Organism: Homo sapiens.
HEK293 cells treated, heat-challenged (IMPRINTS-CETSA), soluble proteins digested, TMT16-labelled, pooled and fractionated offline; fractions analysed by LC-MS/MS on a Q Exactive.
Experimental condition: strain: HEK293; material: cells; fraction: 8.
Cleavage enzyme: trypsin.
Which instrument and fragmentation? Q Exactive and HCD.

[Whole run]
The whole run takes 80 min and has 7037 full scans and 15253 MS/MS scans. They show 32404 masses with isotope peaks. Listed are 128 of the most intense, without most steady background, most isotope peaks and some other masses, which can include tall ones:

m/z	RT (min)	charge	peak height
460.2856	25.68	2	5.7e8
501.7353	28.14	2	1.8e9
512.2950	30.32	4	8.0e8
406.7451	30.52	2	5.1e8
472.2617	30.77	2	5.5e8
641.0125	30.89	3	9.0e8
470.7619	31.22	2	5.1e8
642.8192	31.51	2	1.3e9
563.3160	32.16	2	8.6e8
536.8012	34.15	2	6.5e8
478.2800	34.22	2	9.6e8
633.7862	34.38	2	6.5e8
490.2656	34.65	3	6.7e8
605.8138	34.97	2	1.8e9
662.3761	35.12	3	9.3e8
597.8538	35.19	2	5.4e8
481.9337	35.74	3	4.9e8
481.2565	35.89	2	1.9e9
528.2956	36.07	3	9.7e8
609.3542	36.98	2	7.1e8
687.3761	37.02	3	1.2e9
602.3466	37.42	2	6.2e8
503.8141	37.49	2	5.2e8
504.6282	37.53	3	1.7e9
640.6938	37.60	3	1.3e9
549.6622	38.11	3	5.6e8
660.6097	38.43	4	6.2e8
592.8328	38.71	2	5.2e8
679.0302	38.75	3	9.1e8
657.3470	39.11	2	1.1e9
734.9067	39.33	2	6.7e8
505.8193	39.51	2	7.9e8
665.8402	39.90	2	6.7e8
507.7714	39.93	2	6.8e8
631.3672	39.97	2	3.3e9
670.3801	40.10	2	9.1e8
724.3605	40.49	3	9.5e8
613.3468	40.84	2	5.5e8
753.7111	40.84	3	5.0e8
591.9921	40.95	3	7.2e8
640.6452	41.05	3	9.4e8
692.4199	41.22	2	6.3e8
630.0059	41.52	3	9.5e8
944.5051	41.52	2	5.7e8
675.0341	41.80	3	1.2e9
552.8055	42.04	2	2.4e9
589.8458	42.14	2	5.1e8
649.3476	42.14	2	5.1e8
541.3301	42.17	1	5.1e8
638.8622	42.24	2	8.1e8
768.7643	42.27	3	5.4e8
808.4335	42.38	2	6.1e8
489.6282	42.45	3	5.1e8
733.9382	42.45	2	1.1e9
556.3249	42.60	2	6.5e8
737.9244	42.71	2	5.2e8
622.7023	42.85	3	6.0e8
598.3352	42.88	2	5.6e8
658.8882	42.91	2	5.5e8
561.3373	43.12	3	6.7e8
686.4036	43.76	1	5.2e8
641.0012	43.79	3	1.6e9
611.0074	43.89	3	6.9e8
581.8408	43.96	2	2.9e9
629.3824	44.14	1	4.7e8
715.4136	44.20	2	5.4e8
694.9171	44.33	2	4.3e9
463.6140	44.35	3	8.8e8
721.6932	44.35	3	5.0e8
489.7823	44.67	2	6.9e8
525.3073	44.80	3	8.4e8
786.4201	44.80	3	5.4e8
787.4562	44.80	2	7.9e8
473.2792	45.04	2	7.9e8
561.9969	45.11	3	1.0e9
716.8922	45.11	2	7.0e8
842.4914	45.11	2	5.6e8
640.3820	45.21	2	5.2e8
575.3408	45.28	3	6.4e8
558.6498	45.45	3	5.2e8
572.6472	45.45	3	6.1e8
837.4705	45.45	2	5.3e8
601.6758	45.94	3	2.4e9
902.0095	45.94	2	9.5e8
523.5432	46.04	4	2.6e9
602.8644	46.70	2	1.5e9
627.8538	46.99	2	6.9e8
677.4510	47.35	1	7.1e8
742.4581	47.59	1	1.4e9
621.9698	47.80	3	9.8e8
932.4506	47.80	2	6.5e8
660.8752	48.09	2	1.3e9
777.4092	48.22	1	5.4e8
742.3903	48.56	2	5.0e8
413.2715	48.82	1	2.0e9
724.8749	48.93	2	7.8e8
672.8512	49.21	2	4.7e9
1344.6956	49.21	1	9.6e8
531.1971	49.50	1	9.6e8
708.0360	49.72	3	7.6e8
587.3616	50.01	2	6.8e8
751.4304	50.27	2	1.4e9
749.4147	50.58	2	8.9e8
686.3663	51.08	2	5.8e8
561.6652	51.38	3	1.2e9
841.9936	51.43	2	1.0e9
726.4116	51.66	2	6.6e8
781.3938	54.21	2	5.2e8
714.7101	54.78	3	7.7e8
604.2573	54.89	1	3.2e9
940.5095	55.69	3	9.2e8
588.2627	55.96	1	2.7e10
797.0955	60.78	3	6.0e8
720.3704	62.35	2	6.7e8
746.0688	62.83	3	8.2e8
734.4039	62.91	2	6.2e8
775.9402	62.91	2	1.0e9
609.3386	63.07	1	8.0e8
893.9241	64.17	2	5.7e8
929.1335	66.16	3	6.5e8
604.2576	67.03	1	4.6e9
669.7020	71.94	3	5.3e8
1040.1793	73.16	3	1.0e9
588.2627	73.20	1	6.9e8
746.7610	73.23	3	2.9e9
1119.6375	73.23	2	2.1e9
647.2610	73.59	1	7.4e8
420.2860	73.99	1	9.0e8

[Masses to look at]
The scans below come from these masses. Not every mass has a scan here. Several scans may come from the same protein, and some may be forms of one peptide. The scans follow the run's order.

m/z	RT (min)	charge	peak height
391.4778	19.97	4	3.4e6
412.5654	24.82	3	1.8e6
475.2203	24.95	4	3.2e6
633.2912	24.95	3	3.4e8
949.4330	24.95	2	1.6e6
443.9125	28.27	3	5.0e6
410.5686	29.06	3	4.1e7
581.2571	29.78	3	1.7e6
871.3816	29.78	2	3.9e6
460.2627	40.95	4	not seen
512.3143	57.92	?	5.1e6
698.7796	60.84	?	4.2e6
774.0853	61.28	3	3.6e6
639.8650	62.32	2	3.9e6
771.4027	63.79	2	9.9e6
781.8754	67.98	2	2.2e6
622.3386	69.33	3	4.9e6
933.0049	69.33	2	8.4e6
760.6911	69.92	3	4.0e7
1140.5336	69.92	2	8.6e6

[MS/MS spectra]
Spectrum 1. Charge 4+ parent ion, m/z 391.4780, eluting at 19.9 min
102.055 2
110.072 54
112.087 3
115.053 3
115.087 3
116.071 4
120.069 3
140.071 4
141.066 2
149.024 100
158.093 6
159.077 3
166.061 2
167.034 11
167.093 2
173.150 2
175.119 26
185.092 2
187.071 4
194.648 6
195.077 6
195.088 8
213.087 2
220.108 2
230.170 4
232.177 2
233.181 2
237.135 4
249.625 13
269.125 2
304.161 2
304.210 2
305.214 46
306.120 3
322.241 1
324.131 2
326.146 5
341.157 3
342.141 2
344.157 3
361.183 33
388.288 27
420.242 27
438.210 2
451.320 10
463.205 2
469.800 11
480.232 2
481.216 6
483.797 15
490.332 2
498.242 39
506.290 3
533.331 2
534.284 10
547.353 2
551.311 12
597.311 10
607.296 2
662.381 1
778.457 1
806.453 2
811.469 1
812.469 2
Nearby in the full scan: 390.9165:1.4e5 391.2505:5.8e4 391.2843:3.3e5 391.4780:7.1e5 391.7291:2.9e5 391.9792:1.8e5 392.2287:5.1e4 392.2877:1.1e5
Best match: [+304.2071]-DNK[+304.2071]VHGER, almost certain
Matched peaks:
* 110.07 = Imm-H
* 305.21 = tag ion
* 498.24 = y4
* 361.18 = y3
* 420.24 = b1
* 175.12 = y1
* 483.80 = b3++
* 249.63 = y4++
* 534.28 = b2
* 597.31 = y5
* 195.09 = int HG
* 158.09 = y1-NH3
* 481.22 = y4-NH3
* 187.07 = int GE
* 237.14 = int VH
* 112.09 = Imm-R-NH3
* 159.08 = int GE-CO
* 306.12 = int HGE-H2O
* 506.29 = a2
* 344.16 = y3-NH3
* 304.16 = y2
* 102.06 = Imm-E
* 324.13 = int HGE
* 167.09 = int HG-CO
* 533.33 = b4++
* 547.35 = int NK[+304.2071]
* 480.23 = y4-H2O

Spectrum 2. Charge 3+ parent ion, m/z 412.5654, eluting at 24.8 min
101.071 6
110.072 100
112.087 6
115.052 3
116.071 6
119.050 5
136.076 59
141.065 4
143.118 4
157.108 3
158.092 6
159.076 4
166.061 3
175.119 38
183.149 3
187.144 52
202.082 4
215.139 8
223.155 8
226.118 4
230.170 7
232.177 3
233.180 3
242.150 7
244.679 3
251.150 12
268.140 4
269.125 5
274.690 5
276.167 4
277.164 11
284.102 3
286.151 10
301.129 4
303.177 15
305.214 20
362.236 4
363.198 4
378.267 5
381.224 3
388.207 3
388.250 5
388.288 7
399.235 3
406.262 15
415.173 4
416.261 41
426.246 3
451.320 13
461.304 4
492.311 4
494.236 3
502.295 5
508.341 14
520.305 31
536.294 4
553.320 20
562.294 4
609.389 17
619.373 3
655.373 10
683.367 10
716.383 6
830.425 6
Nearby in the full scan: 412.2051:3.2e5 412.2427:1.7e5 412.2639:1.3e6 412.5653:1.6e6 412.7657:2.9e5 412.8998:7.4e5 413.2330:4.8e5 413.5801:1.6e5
Best match: [+304.2071]-TNYHLQR, almost certain
Matched peaks:
* 110.07 = Imm-H
* 136.08 = Imm-Y
* 416.26 = y3
* 175.12 = y1
* 520.31 = b2
* 553.32 = y4
* 305.21 = tag ion
* 406.26 = b1
* 303.18 = y2
* 251.15 = int HL
* 277.16 = y4++
* 683.37 = b3
* 655.37 = a3
* 286.15 = y2-NH3
* 223.16 = int HL-CO
* 242.15 = int LQ
* 101.07 = Imm-Q
* 158.09 = y1-NH3
* 112.09 = Imm-R-NH3
* 716.38 = y5
* 830.43 = y6
* 502.30 = b2-H2O
* 378.27 = a1
* 492.31 = a2
* 301.13 = int YH
* 415.17 = int NYH
* 536.29 = y4-NH3
* 399.24 = y3-NH3
* 157.11 = y1-H2O

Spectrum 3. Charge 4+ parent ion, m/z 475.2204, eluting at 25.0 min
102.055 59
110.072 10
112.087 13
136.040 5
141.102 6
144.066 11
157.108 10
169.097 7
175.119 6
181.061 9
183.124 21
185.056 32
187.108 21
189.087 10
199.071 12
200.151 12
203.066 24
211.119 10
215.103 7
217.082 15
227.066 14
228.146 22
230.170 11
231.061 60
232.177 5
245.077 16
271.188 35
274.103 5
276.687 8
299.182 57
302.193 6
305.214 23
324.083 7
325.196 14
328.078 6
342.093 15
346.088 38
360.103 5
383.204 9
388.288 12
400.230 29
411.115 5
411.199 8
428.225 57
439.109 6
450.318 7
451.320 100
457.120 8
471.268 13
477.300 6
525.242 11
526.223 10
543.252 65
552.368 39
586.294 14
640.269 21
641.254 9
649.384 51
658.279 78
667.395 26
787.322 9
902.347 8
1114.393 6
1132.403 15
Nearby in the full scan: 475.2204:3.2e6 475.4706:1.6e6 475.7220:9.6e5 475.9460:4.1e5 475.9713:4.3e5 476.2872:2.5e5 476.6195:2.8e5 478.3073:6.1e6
Best match: RAAEDDEDDDVDTK[+304.2071], almost certain
Matched peaks:
* 451.32 = y1
* 658.28 = b6
* 543.25 = b5
* 231.06 = int DD
* 102.06 = Imm-E
* 428.23 = b4
* 299.18 = b3
* 649.38 = y3-H2O
* 552.37 = y2
* 346.09 = int DDD
* 271.19 = a3
* 400.23 = a4
* 667.40 = y3
* 203.07 = int DD-CO
* 305.21 = tag ion
* 228.15 = b2
* 640.27 = b6-H2O
* 187.11 = int DV-CO
* 245.08 = int ED
* 342.09 = int EDD-H2O
* 217.08 = int DT
* 1132.40 = b10
* 227.07 = int ED-H2O
* 325.20 = y3-H2O++
* 112.09 = Imm-R-NH3
* 199.07 = int DT-H2O
* 200.15 = a2
* 525.24 = b5-H2O
* 189.09 = int DT-CO
* 526.22 = b5-NH3
* 211.12 = b2-NH3
* 787.32 = b7
* 641.25 = b6-NH3
* 902.35 = b8
* 276.69 = y2++
* 411.20 = b4-NH3
* 215.10 = int DV
* 1114.39 = b10-H2O
* 360.10 = int EDD

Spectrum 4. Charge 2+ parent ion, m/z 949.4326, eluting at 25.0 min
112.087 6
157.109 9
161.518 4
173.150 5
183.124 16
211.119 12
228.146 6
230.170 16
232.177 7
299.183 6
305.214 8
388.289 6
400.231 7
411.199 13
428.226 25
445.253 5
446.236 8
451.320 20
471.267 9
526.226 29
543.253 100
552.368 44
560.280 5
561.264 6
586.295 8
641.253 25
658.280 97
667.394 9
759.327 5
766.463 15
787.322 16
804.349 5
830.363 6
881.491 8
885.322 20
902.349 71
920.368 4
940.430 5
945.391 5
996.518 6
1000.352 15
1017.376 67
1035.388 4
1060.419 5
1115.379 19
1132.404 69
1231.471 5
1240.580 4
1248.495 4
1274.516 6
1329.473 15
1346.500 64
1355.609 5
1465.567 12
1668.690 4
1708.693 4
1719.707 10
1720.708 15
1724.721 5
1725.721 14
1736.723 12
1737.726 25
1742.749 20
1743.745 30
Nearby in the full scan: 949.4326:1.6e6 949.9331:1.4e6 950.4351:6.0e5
The same neutral mass as scan 3, in a different charge state and at about the same time. Recurring here: scan 3's b5, b6, b7, b8, b10, y1, y2 and y3.
Best match: RAAEDDEDDDVDTK[+304.2071], almost certain
Matched peaks:
* 543.25 = b5
* 658.28 = b6
* 902.35 = b8
* 1132.40 = b10
* 1017.38 = b9
* 1346.50 = b12
* 552.37 = y2
* 526.23 = b5-NH3
* 641.25 = b6-NH3
* 428.23 = b4
* 885.32 = b8-NH3
* 451.32 = y1
* 1115.38 = b10-NH3
* 787.32 = b7
* 1000.35 = b9-NH3
* 1329.47 = b12-NH3
* 766.46 = y4
* 411.20 = b4-NH3
* 211.12 = b2-NH3
* 667.39 = y3
* 305.21 = tag ion
* 881.49 = y5
* 400.23 = a4
* 112.09 = Imm-R-NH3
* 228.15 = b2
* 996.52 = y6
* 299.18 = b3
* 1231.47 = b11
* 1724.72 = y13-NH3
* 1355.61 = y9
* 759.33 = a7
* 940.43 = precursor-H2O++
* 1240.58 = y8

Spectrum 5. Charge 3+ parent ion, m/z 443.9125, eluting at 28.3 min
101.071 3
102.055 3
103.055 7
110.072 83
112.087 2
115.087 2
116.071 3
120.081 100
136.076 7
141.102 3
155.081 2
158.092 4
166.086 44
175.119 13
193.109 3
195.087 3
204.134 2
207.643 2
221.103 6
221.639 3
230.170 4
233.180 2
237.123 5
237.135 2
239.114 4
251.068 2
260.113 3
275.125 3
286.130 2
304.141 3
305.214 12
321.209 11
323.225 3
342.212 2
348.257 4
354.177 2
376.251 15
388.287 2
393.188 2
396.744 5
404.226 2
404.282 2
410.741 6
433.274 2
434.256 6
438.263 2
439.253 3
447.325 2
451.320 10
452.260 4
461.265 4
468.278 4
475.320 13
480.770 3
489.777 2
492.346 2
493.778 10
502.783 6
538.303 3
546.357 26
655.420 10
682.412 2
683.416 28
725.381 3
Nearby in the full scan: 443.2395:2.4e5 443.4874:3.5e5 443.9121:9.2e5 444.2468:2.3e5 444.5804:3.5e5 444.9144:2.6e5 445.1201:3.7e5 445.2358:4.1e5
Best match: [+304.2071]-AVAHHTTAAF, almost certain
Matched peaks:
* 120.08 = Imm-F
* 110.07 = Imm-H
* 166.09 = y1
* 683.42 = b4
* 546.36 = b3
* 376.25 = b1
* 475.32 = b2
* 305.21 = tag ion
* 655.42 = a4
* 410.74 = b5++
* 502.78 = b7-H2O++
* 221.10 = int HT-H2O
* 237.12 = y2
* 239.11 = int HT
* 452.26 = b6-H2O++
* 348.26 = a1
* 461.27 = b6++
* 538.30 = b8-H2O++
* 275.13 = int HH
* 342.21 = b4++
* 447.33 = a2

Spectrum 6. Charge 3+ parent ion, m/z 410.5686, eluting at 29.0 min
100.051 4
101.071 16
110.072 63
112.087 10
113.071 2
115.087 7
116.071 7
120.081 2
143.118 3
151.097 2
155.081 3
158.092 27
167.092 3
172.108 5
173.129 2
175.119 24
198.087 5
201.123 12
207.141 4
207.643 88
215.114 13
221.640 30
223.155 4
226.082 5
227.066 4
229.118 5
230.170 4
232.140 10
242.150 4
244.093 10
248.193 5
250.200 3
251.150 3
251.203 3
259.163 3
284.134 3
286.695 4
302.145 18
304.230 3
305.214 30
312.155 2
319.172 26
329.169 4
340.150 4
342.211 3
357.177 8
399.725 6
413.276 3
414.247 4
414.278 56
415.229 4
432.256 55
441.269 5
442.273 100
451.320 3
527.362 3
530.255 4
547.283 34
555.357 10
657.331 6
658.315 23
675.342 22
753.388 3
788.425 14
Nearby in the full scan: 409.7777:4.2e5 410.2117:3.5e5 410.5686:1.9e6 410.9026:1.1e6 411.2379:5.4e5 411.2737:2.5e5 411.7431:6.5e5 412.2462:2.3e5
Best match: [+304.2071]-HLQDLSGR, almost certain
Matched peaks:
* 442.27 = b1
* 110.07 = Imm-H
* 414.28 = a1
* 432.26 = y4
* 547.28 = y5
* 305.21 = tag ion
* 221.64 = b1++
* 158.09 = y1-NH3
* 319.17 = y3
* 175.12 = y1
* 658.32 = y6-NH3
* 675.34 = y6
* 302.15 = y3-NH3
* 101.07 = Imm-Q
* 788.43 = y7
* 215.11 = y2-NH3
* 201.12 = int LS
* 112.09 = Imm-R-NH3
* 232.14 = y2
* 244.09 = int QD
* 555.36 = b2
* 357.18 = int LQD
* 399.73 = b4++
* 657.33 = y6-H2O
* 229.12 = int DL
* 414.25 = y4-H2O
* 242.15 = int LQ
* 415.23 = y4-NH3
* 530.26 = y5-NH3
* 329.17 = y6-H2O++
* 342.21 = b3++
* 527.36 = a2
* 173.13 = int LS-CO

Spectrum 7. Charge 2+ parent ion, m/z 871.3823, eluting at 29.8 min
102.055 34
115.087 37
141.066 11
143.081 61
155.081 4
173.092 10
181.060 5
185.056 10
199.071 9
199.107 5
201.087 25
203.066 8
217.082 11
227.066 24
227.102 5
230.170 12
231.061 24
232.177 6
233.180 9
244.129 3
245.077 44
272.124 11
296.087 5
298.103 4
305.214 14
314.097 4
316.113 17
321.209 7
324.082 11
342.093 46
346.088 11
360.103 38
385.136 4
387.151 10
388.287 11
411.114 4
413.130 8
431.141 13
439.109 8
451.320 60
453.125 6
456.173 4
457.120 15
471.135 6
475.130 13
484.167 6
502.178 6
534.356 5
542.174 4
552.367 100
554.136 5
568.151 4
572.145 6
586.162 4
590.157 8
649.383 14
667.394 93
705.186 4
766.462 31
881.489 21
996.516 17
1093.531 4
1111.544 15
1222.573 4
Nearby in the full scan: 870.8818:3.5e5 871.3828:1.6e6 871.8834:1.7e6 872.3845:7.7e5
Against scan 4, this peptide measures about 156.10 Da lighter. The peaks in common include scan 4's y1, y2, y3, y4, y5 and y6. Shifted by that mass: that scan's b3 to 143.08 (b2 here), b4 to 272.12 (b3 here), b5 to 387.15 (b4 here), b6 to 502.18 (b5 here).
Best match: AAEDDEDDDVDTK[+304.2071], almost certain
Matched peaks:
* 552.37 = y2
* 667.39 = y3
* 143.08 = b2
* 451.32 = y1
* 342.09 = int EDD-H2O
* 245.08 = int ED
* 360.10 = int EDD
* 115.09 = a2
* 102.06 = Imm-E
* 766.46 = y4
* 201.09 = int AE
* 227.07 = int ED-H2O
* 231.06 = int DD
* 881.49 = y5
* 316.11 = int AED
* 996.52 = y6
* 1111.54 = y7
* 649.38 = y3-H2O
* 305.21 = tag ion
* 475.13 = int DDED
* 431.14 = int AEDD
* 346.09 = int DDD
* 272.12 = b3
* 217.08 = int DT
* 387.15 = b4
* 173.09 = int AE-CO
* 199.07 = int DT-H2O
* 203.07 = int DD-CO
* 502.18 = b5
* 484.17 = b5-H2O
* 534.36 = y2-H2O
* 1093.53 = y7-H2O
* 1222.57 = y8-H2O
* 298.10 = int AED-H2O
* 244.13 = a3

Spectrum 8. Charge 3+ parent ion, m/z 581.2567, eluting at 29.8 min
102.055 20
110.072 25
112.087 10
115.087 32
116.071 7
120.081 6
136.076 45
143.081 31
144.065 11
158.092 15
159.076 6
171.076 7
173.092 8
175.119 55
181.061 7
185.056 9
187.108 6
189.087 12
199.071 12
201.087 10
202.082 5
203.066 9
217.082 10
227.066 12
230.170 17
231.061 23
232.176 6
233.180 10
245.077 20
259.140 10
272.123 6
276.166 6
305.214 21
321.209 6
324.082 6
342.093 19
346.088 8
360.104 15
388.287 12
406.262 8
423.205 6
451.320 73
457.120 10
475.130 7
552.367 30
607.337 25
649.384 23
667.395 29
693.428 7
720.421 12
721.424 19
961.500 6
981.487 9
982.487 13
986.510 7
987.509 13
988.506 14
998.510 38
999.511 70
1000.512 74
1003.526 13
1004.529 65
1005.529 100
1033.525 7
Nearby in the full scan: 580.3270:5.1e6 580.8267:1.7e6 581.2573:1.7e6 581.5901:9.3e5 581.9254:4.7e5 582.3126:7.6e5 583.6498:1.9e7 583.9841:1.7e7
Same neutral mass as scan 7, in a different charge state and at about the same time. Shared peaks include that scan's b2, b3, y1, y2 and y3.
Best match: AAEDDEDDDVDTK[+304.2071], more likely than not
Matched peaks:
* 451.32 = y1
* 115.09 = a2
* 143.08 = b2
* 552.37 = y2
* 667.40 = y3
* 649.38 = y3-H2O
* 305.21 = tag ion
* 102.06 = Imm-E
* 272.12 = b3

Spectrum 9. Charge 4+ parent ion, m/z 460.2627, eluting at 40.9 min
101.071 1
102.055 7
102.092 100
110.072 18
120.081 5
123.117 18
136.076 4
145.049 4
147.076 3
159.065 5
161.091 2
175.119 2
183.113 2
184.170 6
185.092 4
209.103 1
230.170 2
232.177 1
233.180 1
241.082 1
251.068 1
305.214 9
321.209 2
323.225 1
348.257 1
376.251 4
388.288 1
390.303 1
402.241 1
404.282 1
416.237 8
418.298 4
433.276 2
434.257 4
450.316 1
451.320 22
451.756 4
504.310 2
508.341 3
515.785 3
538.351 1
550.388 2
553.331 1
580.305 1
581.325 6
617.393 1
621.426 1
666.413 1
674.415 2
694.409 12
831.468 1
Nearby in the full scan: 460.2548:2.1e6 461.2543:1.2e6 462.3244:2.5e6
Best match: [+304.2071]-EFLHAQEEVK[+304.2071], almost certain
Matched peaks:
* 451.32 = y1
* 110.07 = Imm-H
* 694.41 = b3
* 305.21 = tag ion
* 416.24 = b4++
* 102.06 = Imm-E
* 581.33 = b2
* 120.08 = Imm-F
* 434.26 = b1
* 451.76 = b5++
* 515.79 = b6++
* 550.39 = y2
* 666.41 = a3
* 580.31 = b7++
* 101.07 = Imm-Q
* 831.47 = b4
* 553.33 = a2

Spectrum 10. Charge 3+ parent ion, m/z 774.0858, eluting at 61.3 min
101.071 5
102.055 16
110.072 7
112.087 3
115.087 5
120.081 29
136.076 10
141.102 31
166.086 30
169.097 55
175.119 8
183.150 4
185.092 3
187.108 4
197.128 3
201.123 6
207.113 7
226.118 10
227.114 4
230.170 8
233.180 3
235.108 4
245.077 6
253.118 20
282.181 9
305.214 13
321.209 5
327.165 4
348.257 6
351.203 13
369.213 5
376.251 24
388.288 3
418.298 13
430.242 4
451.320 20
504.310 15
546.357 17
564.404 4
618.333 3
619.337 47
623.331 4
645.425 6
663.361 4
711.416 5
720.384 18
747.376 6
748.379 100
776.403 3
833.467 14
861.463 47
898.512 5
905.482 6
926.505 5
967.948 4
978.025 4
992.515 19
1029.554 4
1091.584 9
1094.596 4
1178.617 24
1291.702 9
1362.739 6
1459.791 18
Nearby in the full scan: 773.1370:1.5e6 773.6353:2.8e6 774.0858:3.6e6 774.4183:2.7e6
Best match: [+304.2071]-AQDEIPALSVSRPQTGLSF, almost certain
Matched peaks:
* 748.38 = b4
* 169.10 = int PA
* 619.34 = b3
* 861.46 = b5
* 141.10 = int PA-CO
* 166.09 = y1
* 120.08 = Imm-F
* 1178.62 = y11
* 376.25 = b1
* 253.12 = y2
* 992.52 = y9
* 1459.79 = y14
* 720.38 = a4
* 102.06 = Imm-E
* 504.31 = b2
* 833.47 = a5
* 305.21 = tag ion
* 226.12 = int PQ
* 282.18 = int IPA
* 1291.70 = y12
* 1091.58 = y10
* 905.48 = y8
* 1362.74 = y13
* 201.12 = int LS
* 245.08 = int DE
* 348.26 = a1
* 369.21 = int PALS
* 101.07 = Imm-Q
* 1029.55 = b7
* 235.11 = y2-H2O
* 187.11 = int SV
* 327.17 = int PQT
* 978.03 = b16++
* 430.24 = int SVSR
* 112.09 = Imm-R-NH3

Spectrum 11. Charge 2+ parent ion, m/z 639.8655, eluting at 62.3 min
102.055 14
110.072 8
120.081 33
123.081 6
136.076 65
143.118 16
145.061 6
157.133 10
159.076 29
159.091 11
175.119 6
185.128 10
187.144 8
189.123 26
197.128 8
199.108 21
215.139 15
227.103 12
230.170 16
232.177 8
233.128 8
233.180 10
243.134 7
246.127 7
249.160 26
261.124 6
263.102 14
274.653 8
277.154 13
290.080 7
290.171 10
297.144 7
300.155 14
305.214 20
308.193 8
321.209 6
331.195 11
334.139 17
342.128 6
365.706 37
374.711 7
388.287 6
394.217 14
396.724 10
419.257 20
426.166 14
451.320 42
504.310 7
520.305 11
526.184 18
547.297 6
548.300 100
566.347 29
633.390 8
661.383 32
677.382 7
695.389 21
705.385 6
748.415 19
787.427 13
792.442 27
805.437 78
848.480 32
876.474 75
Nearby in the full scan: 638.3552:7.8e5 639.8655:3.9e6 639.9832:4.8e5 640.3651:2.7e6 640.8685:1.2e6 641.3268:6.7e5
Best match: [+304.2071]-NELSGALTGL, almost certain
Matched peaks:
* 548.30 = b2
* 805.44 = b5
* 876.47 = b6
* 661.38 = b3
* 848.48 = a6
* 189.12 = y2
* 419.26 = b1
* 305.21 = tag ion
* 748.42 = b4
* 102.06 = Imm-E
* 787.43 = b5-H2O
* 520.31 = a2
* 290.17 = y3
* 633.39 = a3

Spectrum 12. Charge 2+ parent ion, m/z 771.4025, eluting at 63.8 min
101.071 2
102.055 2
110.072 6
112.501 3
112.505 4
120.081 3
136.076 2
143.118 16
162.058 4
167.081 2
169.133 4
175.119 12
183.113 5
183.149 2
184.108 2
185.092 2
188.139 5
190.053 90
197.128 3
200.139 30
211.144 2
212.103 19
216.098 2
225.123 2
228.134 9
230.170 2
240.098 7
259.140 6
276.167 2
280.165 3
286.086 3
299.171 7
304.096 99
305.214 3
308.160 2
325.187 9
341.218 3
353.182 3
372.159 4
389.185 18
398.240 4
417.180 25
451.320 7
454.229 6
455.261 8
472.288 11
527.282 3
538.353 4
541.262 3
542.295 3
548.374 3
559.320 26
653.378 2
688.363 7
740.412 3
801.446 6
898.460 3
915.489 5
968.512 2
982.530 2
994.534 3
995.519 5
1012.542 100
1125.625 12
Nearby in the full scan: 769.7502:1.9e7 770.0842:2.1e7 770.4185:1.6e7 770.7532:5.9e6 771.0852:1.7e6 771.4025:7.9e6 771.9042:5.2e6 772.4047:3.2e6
Best match: [+42.0106]-M[+15.9949]NLLPNIESPVTR, almost certain
Matched peaks:
* 1012.54 = y9
* 304.10 = b2
* 190.05 = b1
* 200.14 = int NL-CO
* 559.32 = y5
* 417.18 = b3
* 212.10 = int PN
* 389.19 = a3
* 1125.63 = y10
* 175.12 = y1
* 472.29 = y4
* 228.13 = int NL
* 325.19 = int LPN
* 455.26 = y4-NH3
* 688.36 = y6
* 240.10 = b2-CH4SO
* 801.45 = y7
* 259.14 = y2-NH3
* 454.23 = int PNIE
* 915.49 = y8
* 995.52 = y9-NH3
* 162.06 = a1
* 169.13 = int PV-CO
* 286.09 = b2-H2O
* 541.26 = int PNIES
* 994.53 = y9-H2O
* 197.13 = int PV
* 341.22 = int NLL
* 353.18 = b3-CH4SO
* 542.30 = y5-NH3
* 898.46 = y8-NH3
* 167.08 = int SP-H2O
* 102.06 = Imm-E
* 276.17 = y2
* 211.14 = int LP
* 183.15 = int LP-CO
* 184.11 = int PN-CO
* 185.09 = int SP

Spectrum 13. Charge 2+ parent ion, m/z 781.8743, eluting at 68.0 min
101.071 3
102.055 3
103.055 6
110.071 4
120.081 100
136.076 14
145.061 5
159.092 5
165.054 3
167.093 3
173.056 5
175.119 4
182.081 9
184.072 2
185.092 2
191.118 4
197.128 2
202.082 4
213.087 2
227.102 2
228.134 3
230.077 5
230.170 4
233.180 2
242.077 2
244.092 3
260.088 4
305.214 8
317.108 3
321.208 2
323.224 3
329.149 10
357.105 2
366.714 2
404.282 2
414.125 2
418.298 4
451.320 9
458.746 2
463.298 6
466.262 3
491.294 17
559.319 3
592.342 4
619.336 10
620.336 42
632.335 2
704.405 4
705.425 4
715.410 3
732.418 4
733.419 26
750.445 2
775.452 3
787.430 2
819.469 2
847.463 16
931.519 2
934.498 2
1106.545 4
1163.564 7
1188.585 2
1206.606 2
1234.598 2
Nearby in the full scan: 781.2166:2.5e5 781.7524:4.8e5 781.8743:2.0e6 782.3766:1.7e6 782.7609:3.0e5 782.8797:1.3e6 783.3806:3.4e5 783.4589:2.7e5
Best match: [+304.2071]-WELNSGDGAFY, almost certain
Matched peaks:
* 120.08 = Imm-F
* 620.34 = b2
* 733.42 = b3
* 491.29 = b1
* 847.46 = b4
* 136.08 = Imm-Y
* 329.15 = y2
* 182.08 = y1
* 305.21 = tag ion
* 1163.56 = b8
* 463.30 = a1
* 173.06 = int GD
* 145.06 = int SG
* 230.08 = int GDG
* 159.09 = Imm-W
* 705.43 = a3
* 592.34 = a2
* 1106.55 = b7
* 260.09 = int SGD
* 202.08 = int NS
* 228.13 = int LN
* 102.06 = Imm-E
* 317.11 = int SGDG
* 244.09 = int DGA
* 715.41 = b3-H2O
* 819.47 = a4
* 934.50 = b5
* 184.07 = int NS-H2O
* 1206.61 = a9
* 242.08 = int SGD-H2O
* 1234.60 = b9

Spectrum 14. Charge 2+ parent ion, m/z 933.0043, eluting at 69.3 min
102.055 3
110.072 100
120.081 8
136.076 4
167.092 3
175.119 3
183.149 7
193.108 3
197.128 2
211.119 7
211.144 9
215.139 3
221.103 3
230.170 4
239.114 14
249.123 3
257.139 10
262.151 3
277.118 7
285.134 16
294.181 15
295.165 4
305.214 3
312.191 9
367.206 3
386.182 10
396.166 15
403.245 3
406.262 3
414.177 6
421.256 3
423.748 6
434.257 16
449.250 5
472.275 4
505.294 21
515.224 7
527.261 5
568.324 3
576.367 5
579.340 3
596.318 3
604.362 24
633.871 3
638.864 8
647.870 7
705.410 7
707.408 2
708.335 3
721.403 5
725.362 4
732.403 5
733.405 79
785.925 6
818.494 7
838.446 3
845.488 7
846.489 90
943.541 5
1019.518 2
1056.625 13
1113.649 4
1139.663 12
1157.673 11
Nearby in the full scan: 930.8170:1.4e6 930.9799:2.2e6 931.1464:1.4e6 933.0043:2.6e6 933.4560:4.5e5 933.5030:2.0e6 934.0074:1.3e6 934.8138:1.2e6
Best match: [+304.2071]-EAVELPLTHFELY, almost certain
Matched peaks:
* 110.07 = Imm-H
* 846.49 = b5
* 733.41 = b4
* 604.36 = b3
* 505.29 = b2
* 285.13 = int HF
* 434.26 = b1
* 294.18 = int PLT-H2O
* 396.17 = int HFE-H2O
* 239.11 = int TH
* 1056.63 = b7
* 1139.66 = b8-H2O
* 1157.67 = b8
* 257.14 = int HF-CO
* 386.18 = int THF
* 211.14 = int LP
* 312.19 = int PLT
* 638.86 = b9-H2O++
* 120.08 = Imm-F
* 818.49 = a5
* 183.15 = int LP-CO
* 277.12 = int FE
* 705.41 = a4
* 647.87 = b9++
* 211.12 = int TH-CO
* 515.22 = int THFE
* 414.18 = int HFE
* 785.93 = b11++
* 449.25 = int PLTH
* 943.54 = b6
* 527.26 = int HFEL
* 576.37 = a3
* 721.40 = b10++
* 725.36 = int PLTHFE
* 136.08 = Imm-Y
* 295.17 = y2
* 102.06 = Imm-E
* 596.32 = int PLTHF
* 215.14 = int LT
* 249.12 = int FE-CO
* 305.21 = tag ion
* 406.26 = a1
* 708.34 = y5
* 221.10 = int TH-H2O
* 197.13 = int LT-H2O
* 1019.52 = y8

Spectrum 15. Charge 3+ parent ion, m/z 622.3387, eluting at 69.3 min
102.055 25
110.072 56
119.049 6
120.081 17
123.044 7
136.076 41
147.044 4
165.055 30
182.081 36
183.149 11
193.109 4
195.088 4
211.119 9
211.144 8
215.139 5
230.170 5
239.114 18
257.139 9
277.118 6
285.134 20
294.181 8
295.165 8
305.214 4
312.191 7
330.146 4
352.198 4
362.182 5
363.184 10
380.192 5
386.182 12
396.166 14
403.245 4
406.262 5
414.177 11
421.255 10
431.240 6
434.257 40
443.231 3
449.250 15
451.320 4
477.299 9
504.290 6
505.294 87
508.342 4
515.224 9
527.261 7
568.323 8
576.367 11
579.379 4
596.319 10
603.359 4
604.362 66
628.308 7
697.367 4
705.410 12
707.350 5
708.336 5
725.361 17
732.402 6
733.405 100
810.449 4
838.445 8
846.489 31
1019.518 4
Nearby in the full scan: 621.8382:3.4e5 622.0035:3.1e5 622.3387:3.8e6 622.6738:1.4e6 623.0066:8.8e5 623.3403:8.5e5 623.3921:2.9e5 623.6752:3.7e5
The same neutral mass as scan 14, at another charge and at about the same time. The peaks in common include that scan's b1, b2, b3, b4, b5, y2, y5 and y8.
Best match: [+304.2071]-EAVELPLTHFELY, almost certain
Matched peaks:
* 733.41 = b4
* 505.29 = b2
* 604.36 = b3
* 110.07 = Imm-H
* 136.08 = Imm-Y
* 434.26 = b1
* 182.08 = y1
* 846.49 = b5
* 102.06 = Imm-E
* 285.13 = int HF
* 239.11 = int TH
* 725.36 = int PLTHFE
* 120.08 = Imm-F
* 449.25 = int PLTH
* 396.17 = int HFE-H2O
* 705.41 = a4
* 386.18 = int THF
* 414.18 = int HFE
* 183.15 = int LP-CO
* 576.37 = a3
* 596.32 = int PLTHF
* 515.22 = int THFE
* 477.30 = a2
* 257.14 = int HF-CO
* 211.12 = int TH-CO
* 294.18 = int PLT-H2O
* 211.14 = int LP
* 295.17 = y2
* 312.19 = int PLT
* 527.26 = int HFEL
* 277.12 = int FE
* 215.14 = int LT
* 406.26 = a1
* 708.34 = y5
* 1019.52 = y8
* 305.21 = tag ion
* 352.20 = int LTH

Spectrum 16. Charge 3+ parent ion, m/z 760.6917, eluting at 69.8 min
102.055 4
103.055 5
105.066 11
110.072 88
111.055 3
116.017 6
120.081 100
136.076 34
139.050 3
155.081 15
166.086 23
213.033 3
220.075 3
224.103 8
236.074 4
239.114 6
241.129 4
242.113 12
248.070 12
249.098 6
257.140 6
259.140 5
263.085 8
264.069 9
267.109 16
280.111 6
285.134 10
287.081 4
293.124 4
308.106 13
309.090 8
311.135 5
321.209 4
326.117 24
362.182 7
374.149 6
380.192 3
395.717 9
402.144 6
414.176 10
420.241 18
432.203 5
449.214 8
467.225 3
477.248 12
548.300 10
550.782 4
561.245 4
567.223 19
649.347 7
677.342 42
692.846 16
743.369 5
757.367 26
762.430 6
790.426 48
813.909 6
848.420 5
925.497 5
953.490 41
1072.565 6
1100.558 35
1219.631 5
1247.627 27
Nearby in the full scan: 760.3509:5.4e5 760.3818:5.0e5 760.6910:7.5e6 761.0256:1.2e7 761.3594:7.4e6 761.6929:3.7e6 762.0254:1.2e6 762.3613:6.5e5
Best match: [+304.2071]-DQELYFFHELSPGSC[+57.0215]F, almost certain
Matched peaks:
* 120.08 = Imm-F
* 110.07 = Imm-H
* 790.43 = b4
* 677.34 = b3
* 953.49 = b5
* 1100.56 = b6
* 136.08 = Imm-Y
* 1247.63 = b7
* 757.37 = b9++
* 326.12 = y2
* 166.09 = y1
* 567.22 = y5
* 420.24 = b1
* 692.85 = b8++
* 267.11 = int HE
* 155.08 = int PG
* 308.11 = y2-H2O
* 248.07 = int SC[+57.0215]
* 242.11 = int SPG
* 548.30 = b2
* 285.13 = int FH
* 414.18 = int FHE
* 224.10 = int SPG-H2O
* 362.18 = int HEL-H2O
* 649.35 = a3
* 257.14 = int FH-CO
* 402.14 = int PGSC[+57.0215]
* 249.10 = int HE-H2O
* 1072.57 = a6
* 239.11 = int HE-CO
* 813.91 = b10++
* 762.43 = a4
* 848.42 = b11-H2O++
* 432.20 = int FFH
* 925.50 = a5
* 1219.63 = a7
* 561.25 = int FFHE
* 102.06 = Imm-E
* 467.23 = int HELS
* 220.08 = int SC[+57.0215]-CO
* 380.19 = int HEL

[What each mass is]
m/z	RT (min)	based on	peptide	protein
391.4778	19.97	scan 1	[+304.2071]-DNK[+304.2071]VHGER	TARS1
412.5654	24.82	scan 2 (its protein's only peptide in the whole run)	[+304.2071]-TNYHLQR	ZNF148 (rests on one peptide)
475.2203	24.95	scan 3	RAAEDDEDDDVDTK[+304.2071]	PTMA
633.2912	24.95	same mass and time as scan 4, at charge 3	RAAEDDEDDDVDTK[+304.2071]	PTMA
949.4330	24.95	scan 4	RAAEDDEDDDVDTK[+304.2071]	PTMA
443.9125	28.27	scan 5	[+304.2071]-AVAHHTTAAF	PSMC4
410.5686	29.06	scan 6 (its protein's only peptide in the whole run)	[+304.2071]-HLQDLSGR	LRPAP1 (rests on one peptide)
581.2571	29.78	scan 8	AAEDDEDDDVDTK[+304.2071] (uncertain)	PTMA, if the peptide is right
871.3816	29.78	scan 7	AAEDDEDDDVDTK[+304.2071]	PTMA
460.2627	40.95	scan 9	[+304.2071]-EFLHAQEEVK[+304.2071]	PSMC4
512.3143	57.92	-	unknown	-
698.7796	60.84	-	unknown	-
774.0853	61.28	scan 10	[+304.2071]-AQDEIPALSVSRPQTGLSF	PSMC4
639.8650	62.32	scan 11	[+304.2071]-NELSGALTGL	TARS1
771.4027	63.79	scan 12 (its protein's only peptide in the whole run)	[+42.0106]-M[+15.9949]NLLPNIESPVTR	PSMC3 (rests on one peptide)
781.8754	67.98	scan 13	[+304.2071]-WELNSGDGAFY	TARS1
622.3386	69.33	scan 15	[+304.2071]-EAVELPLTHFELY	PSMC4
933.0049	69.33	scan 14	[+304.2071]-EAVELPLTHFELY	PSMC4
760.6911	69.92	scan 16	[+304.2071]-DQELYFFHELSPGSC[+57.0215]F	TARS1
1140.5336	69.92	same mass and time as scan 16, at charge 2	[+304.2071]-DQELYFFHELSPGSC[+57.0215]F	TARS1

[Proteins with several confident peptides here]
- Scans 1, 11, 13 and 16: 4 peptides of Threonine--tRNA ligase 1, cytoplasmic (TARS1, P26639). These scans cover residues 329-344, 443-452, 530-540 and 692-699 of its 723 residues.
- Scans 3, 4 and 7: 2 peptides of Prothymosin alpha (PTMA, P06454). These scans cover residues 90-103 of its 111 residues. Scan 8 may belong here too.
- Scans 5, 9, 10, 14 and 15: 4 peptides of 26S proteasome regulatory subunit 6B (PSMC4, P43686). These scans cover residues 11-29, 71-80, 179-191 and 218-227 of its 418 residues.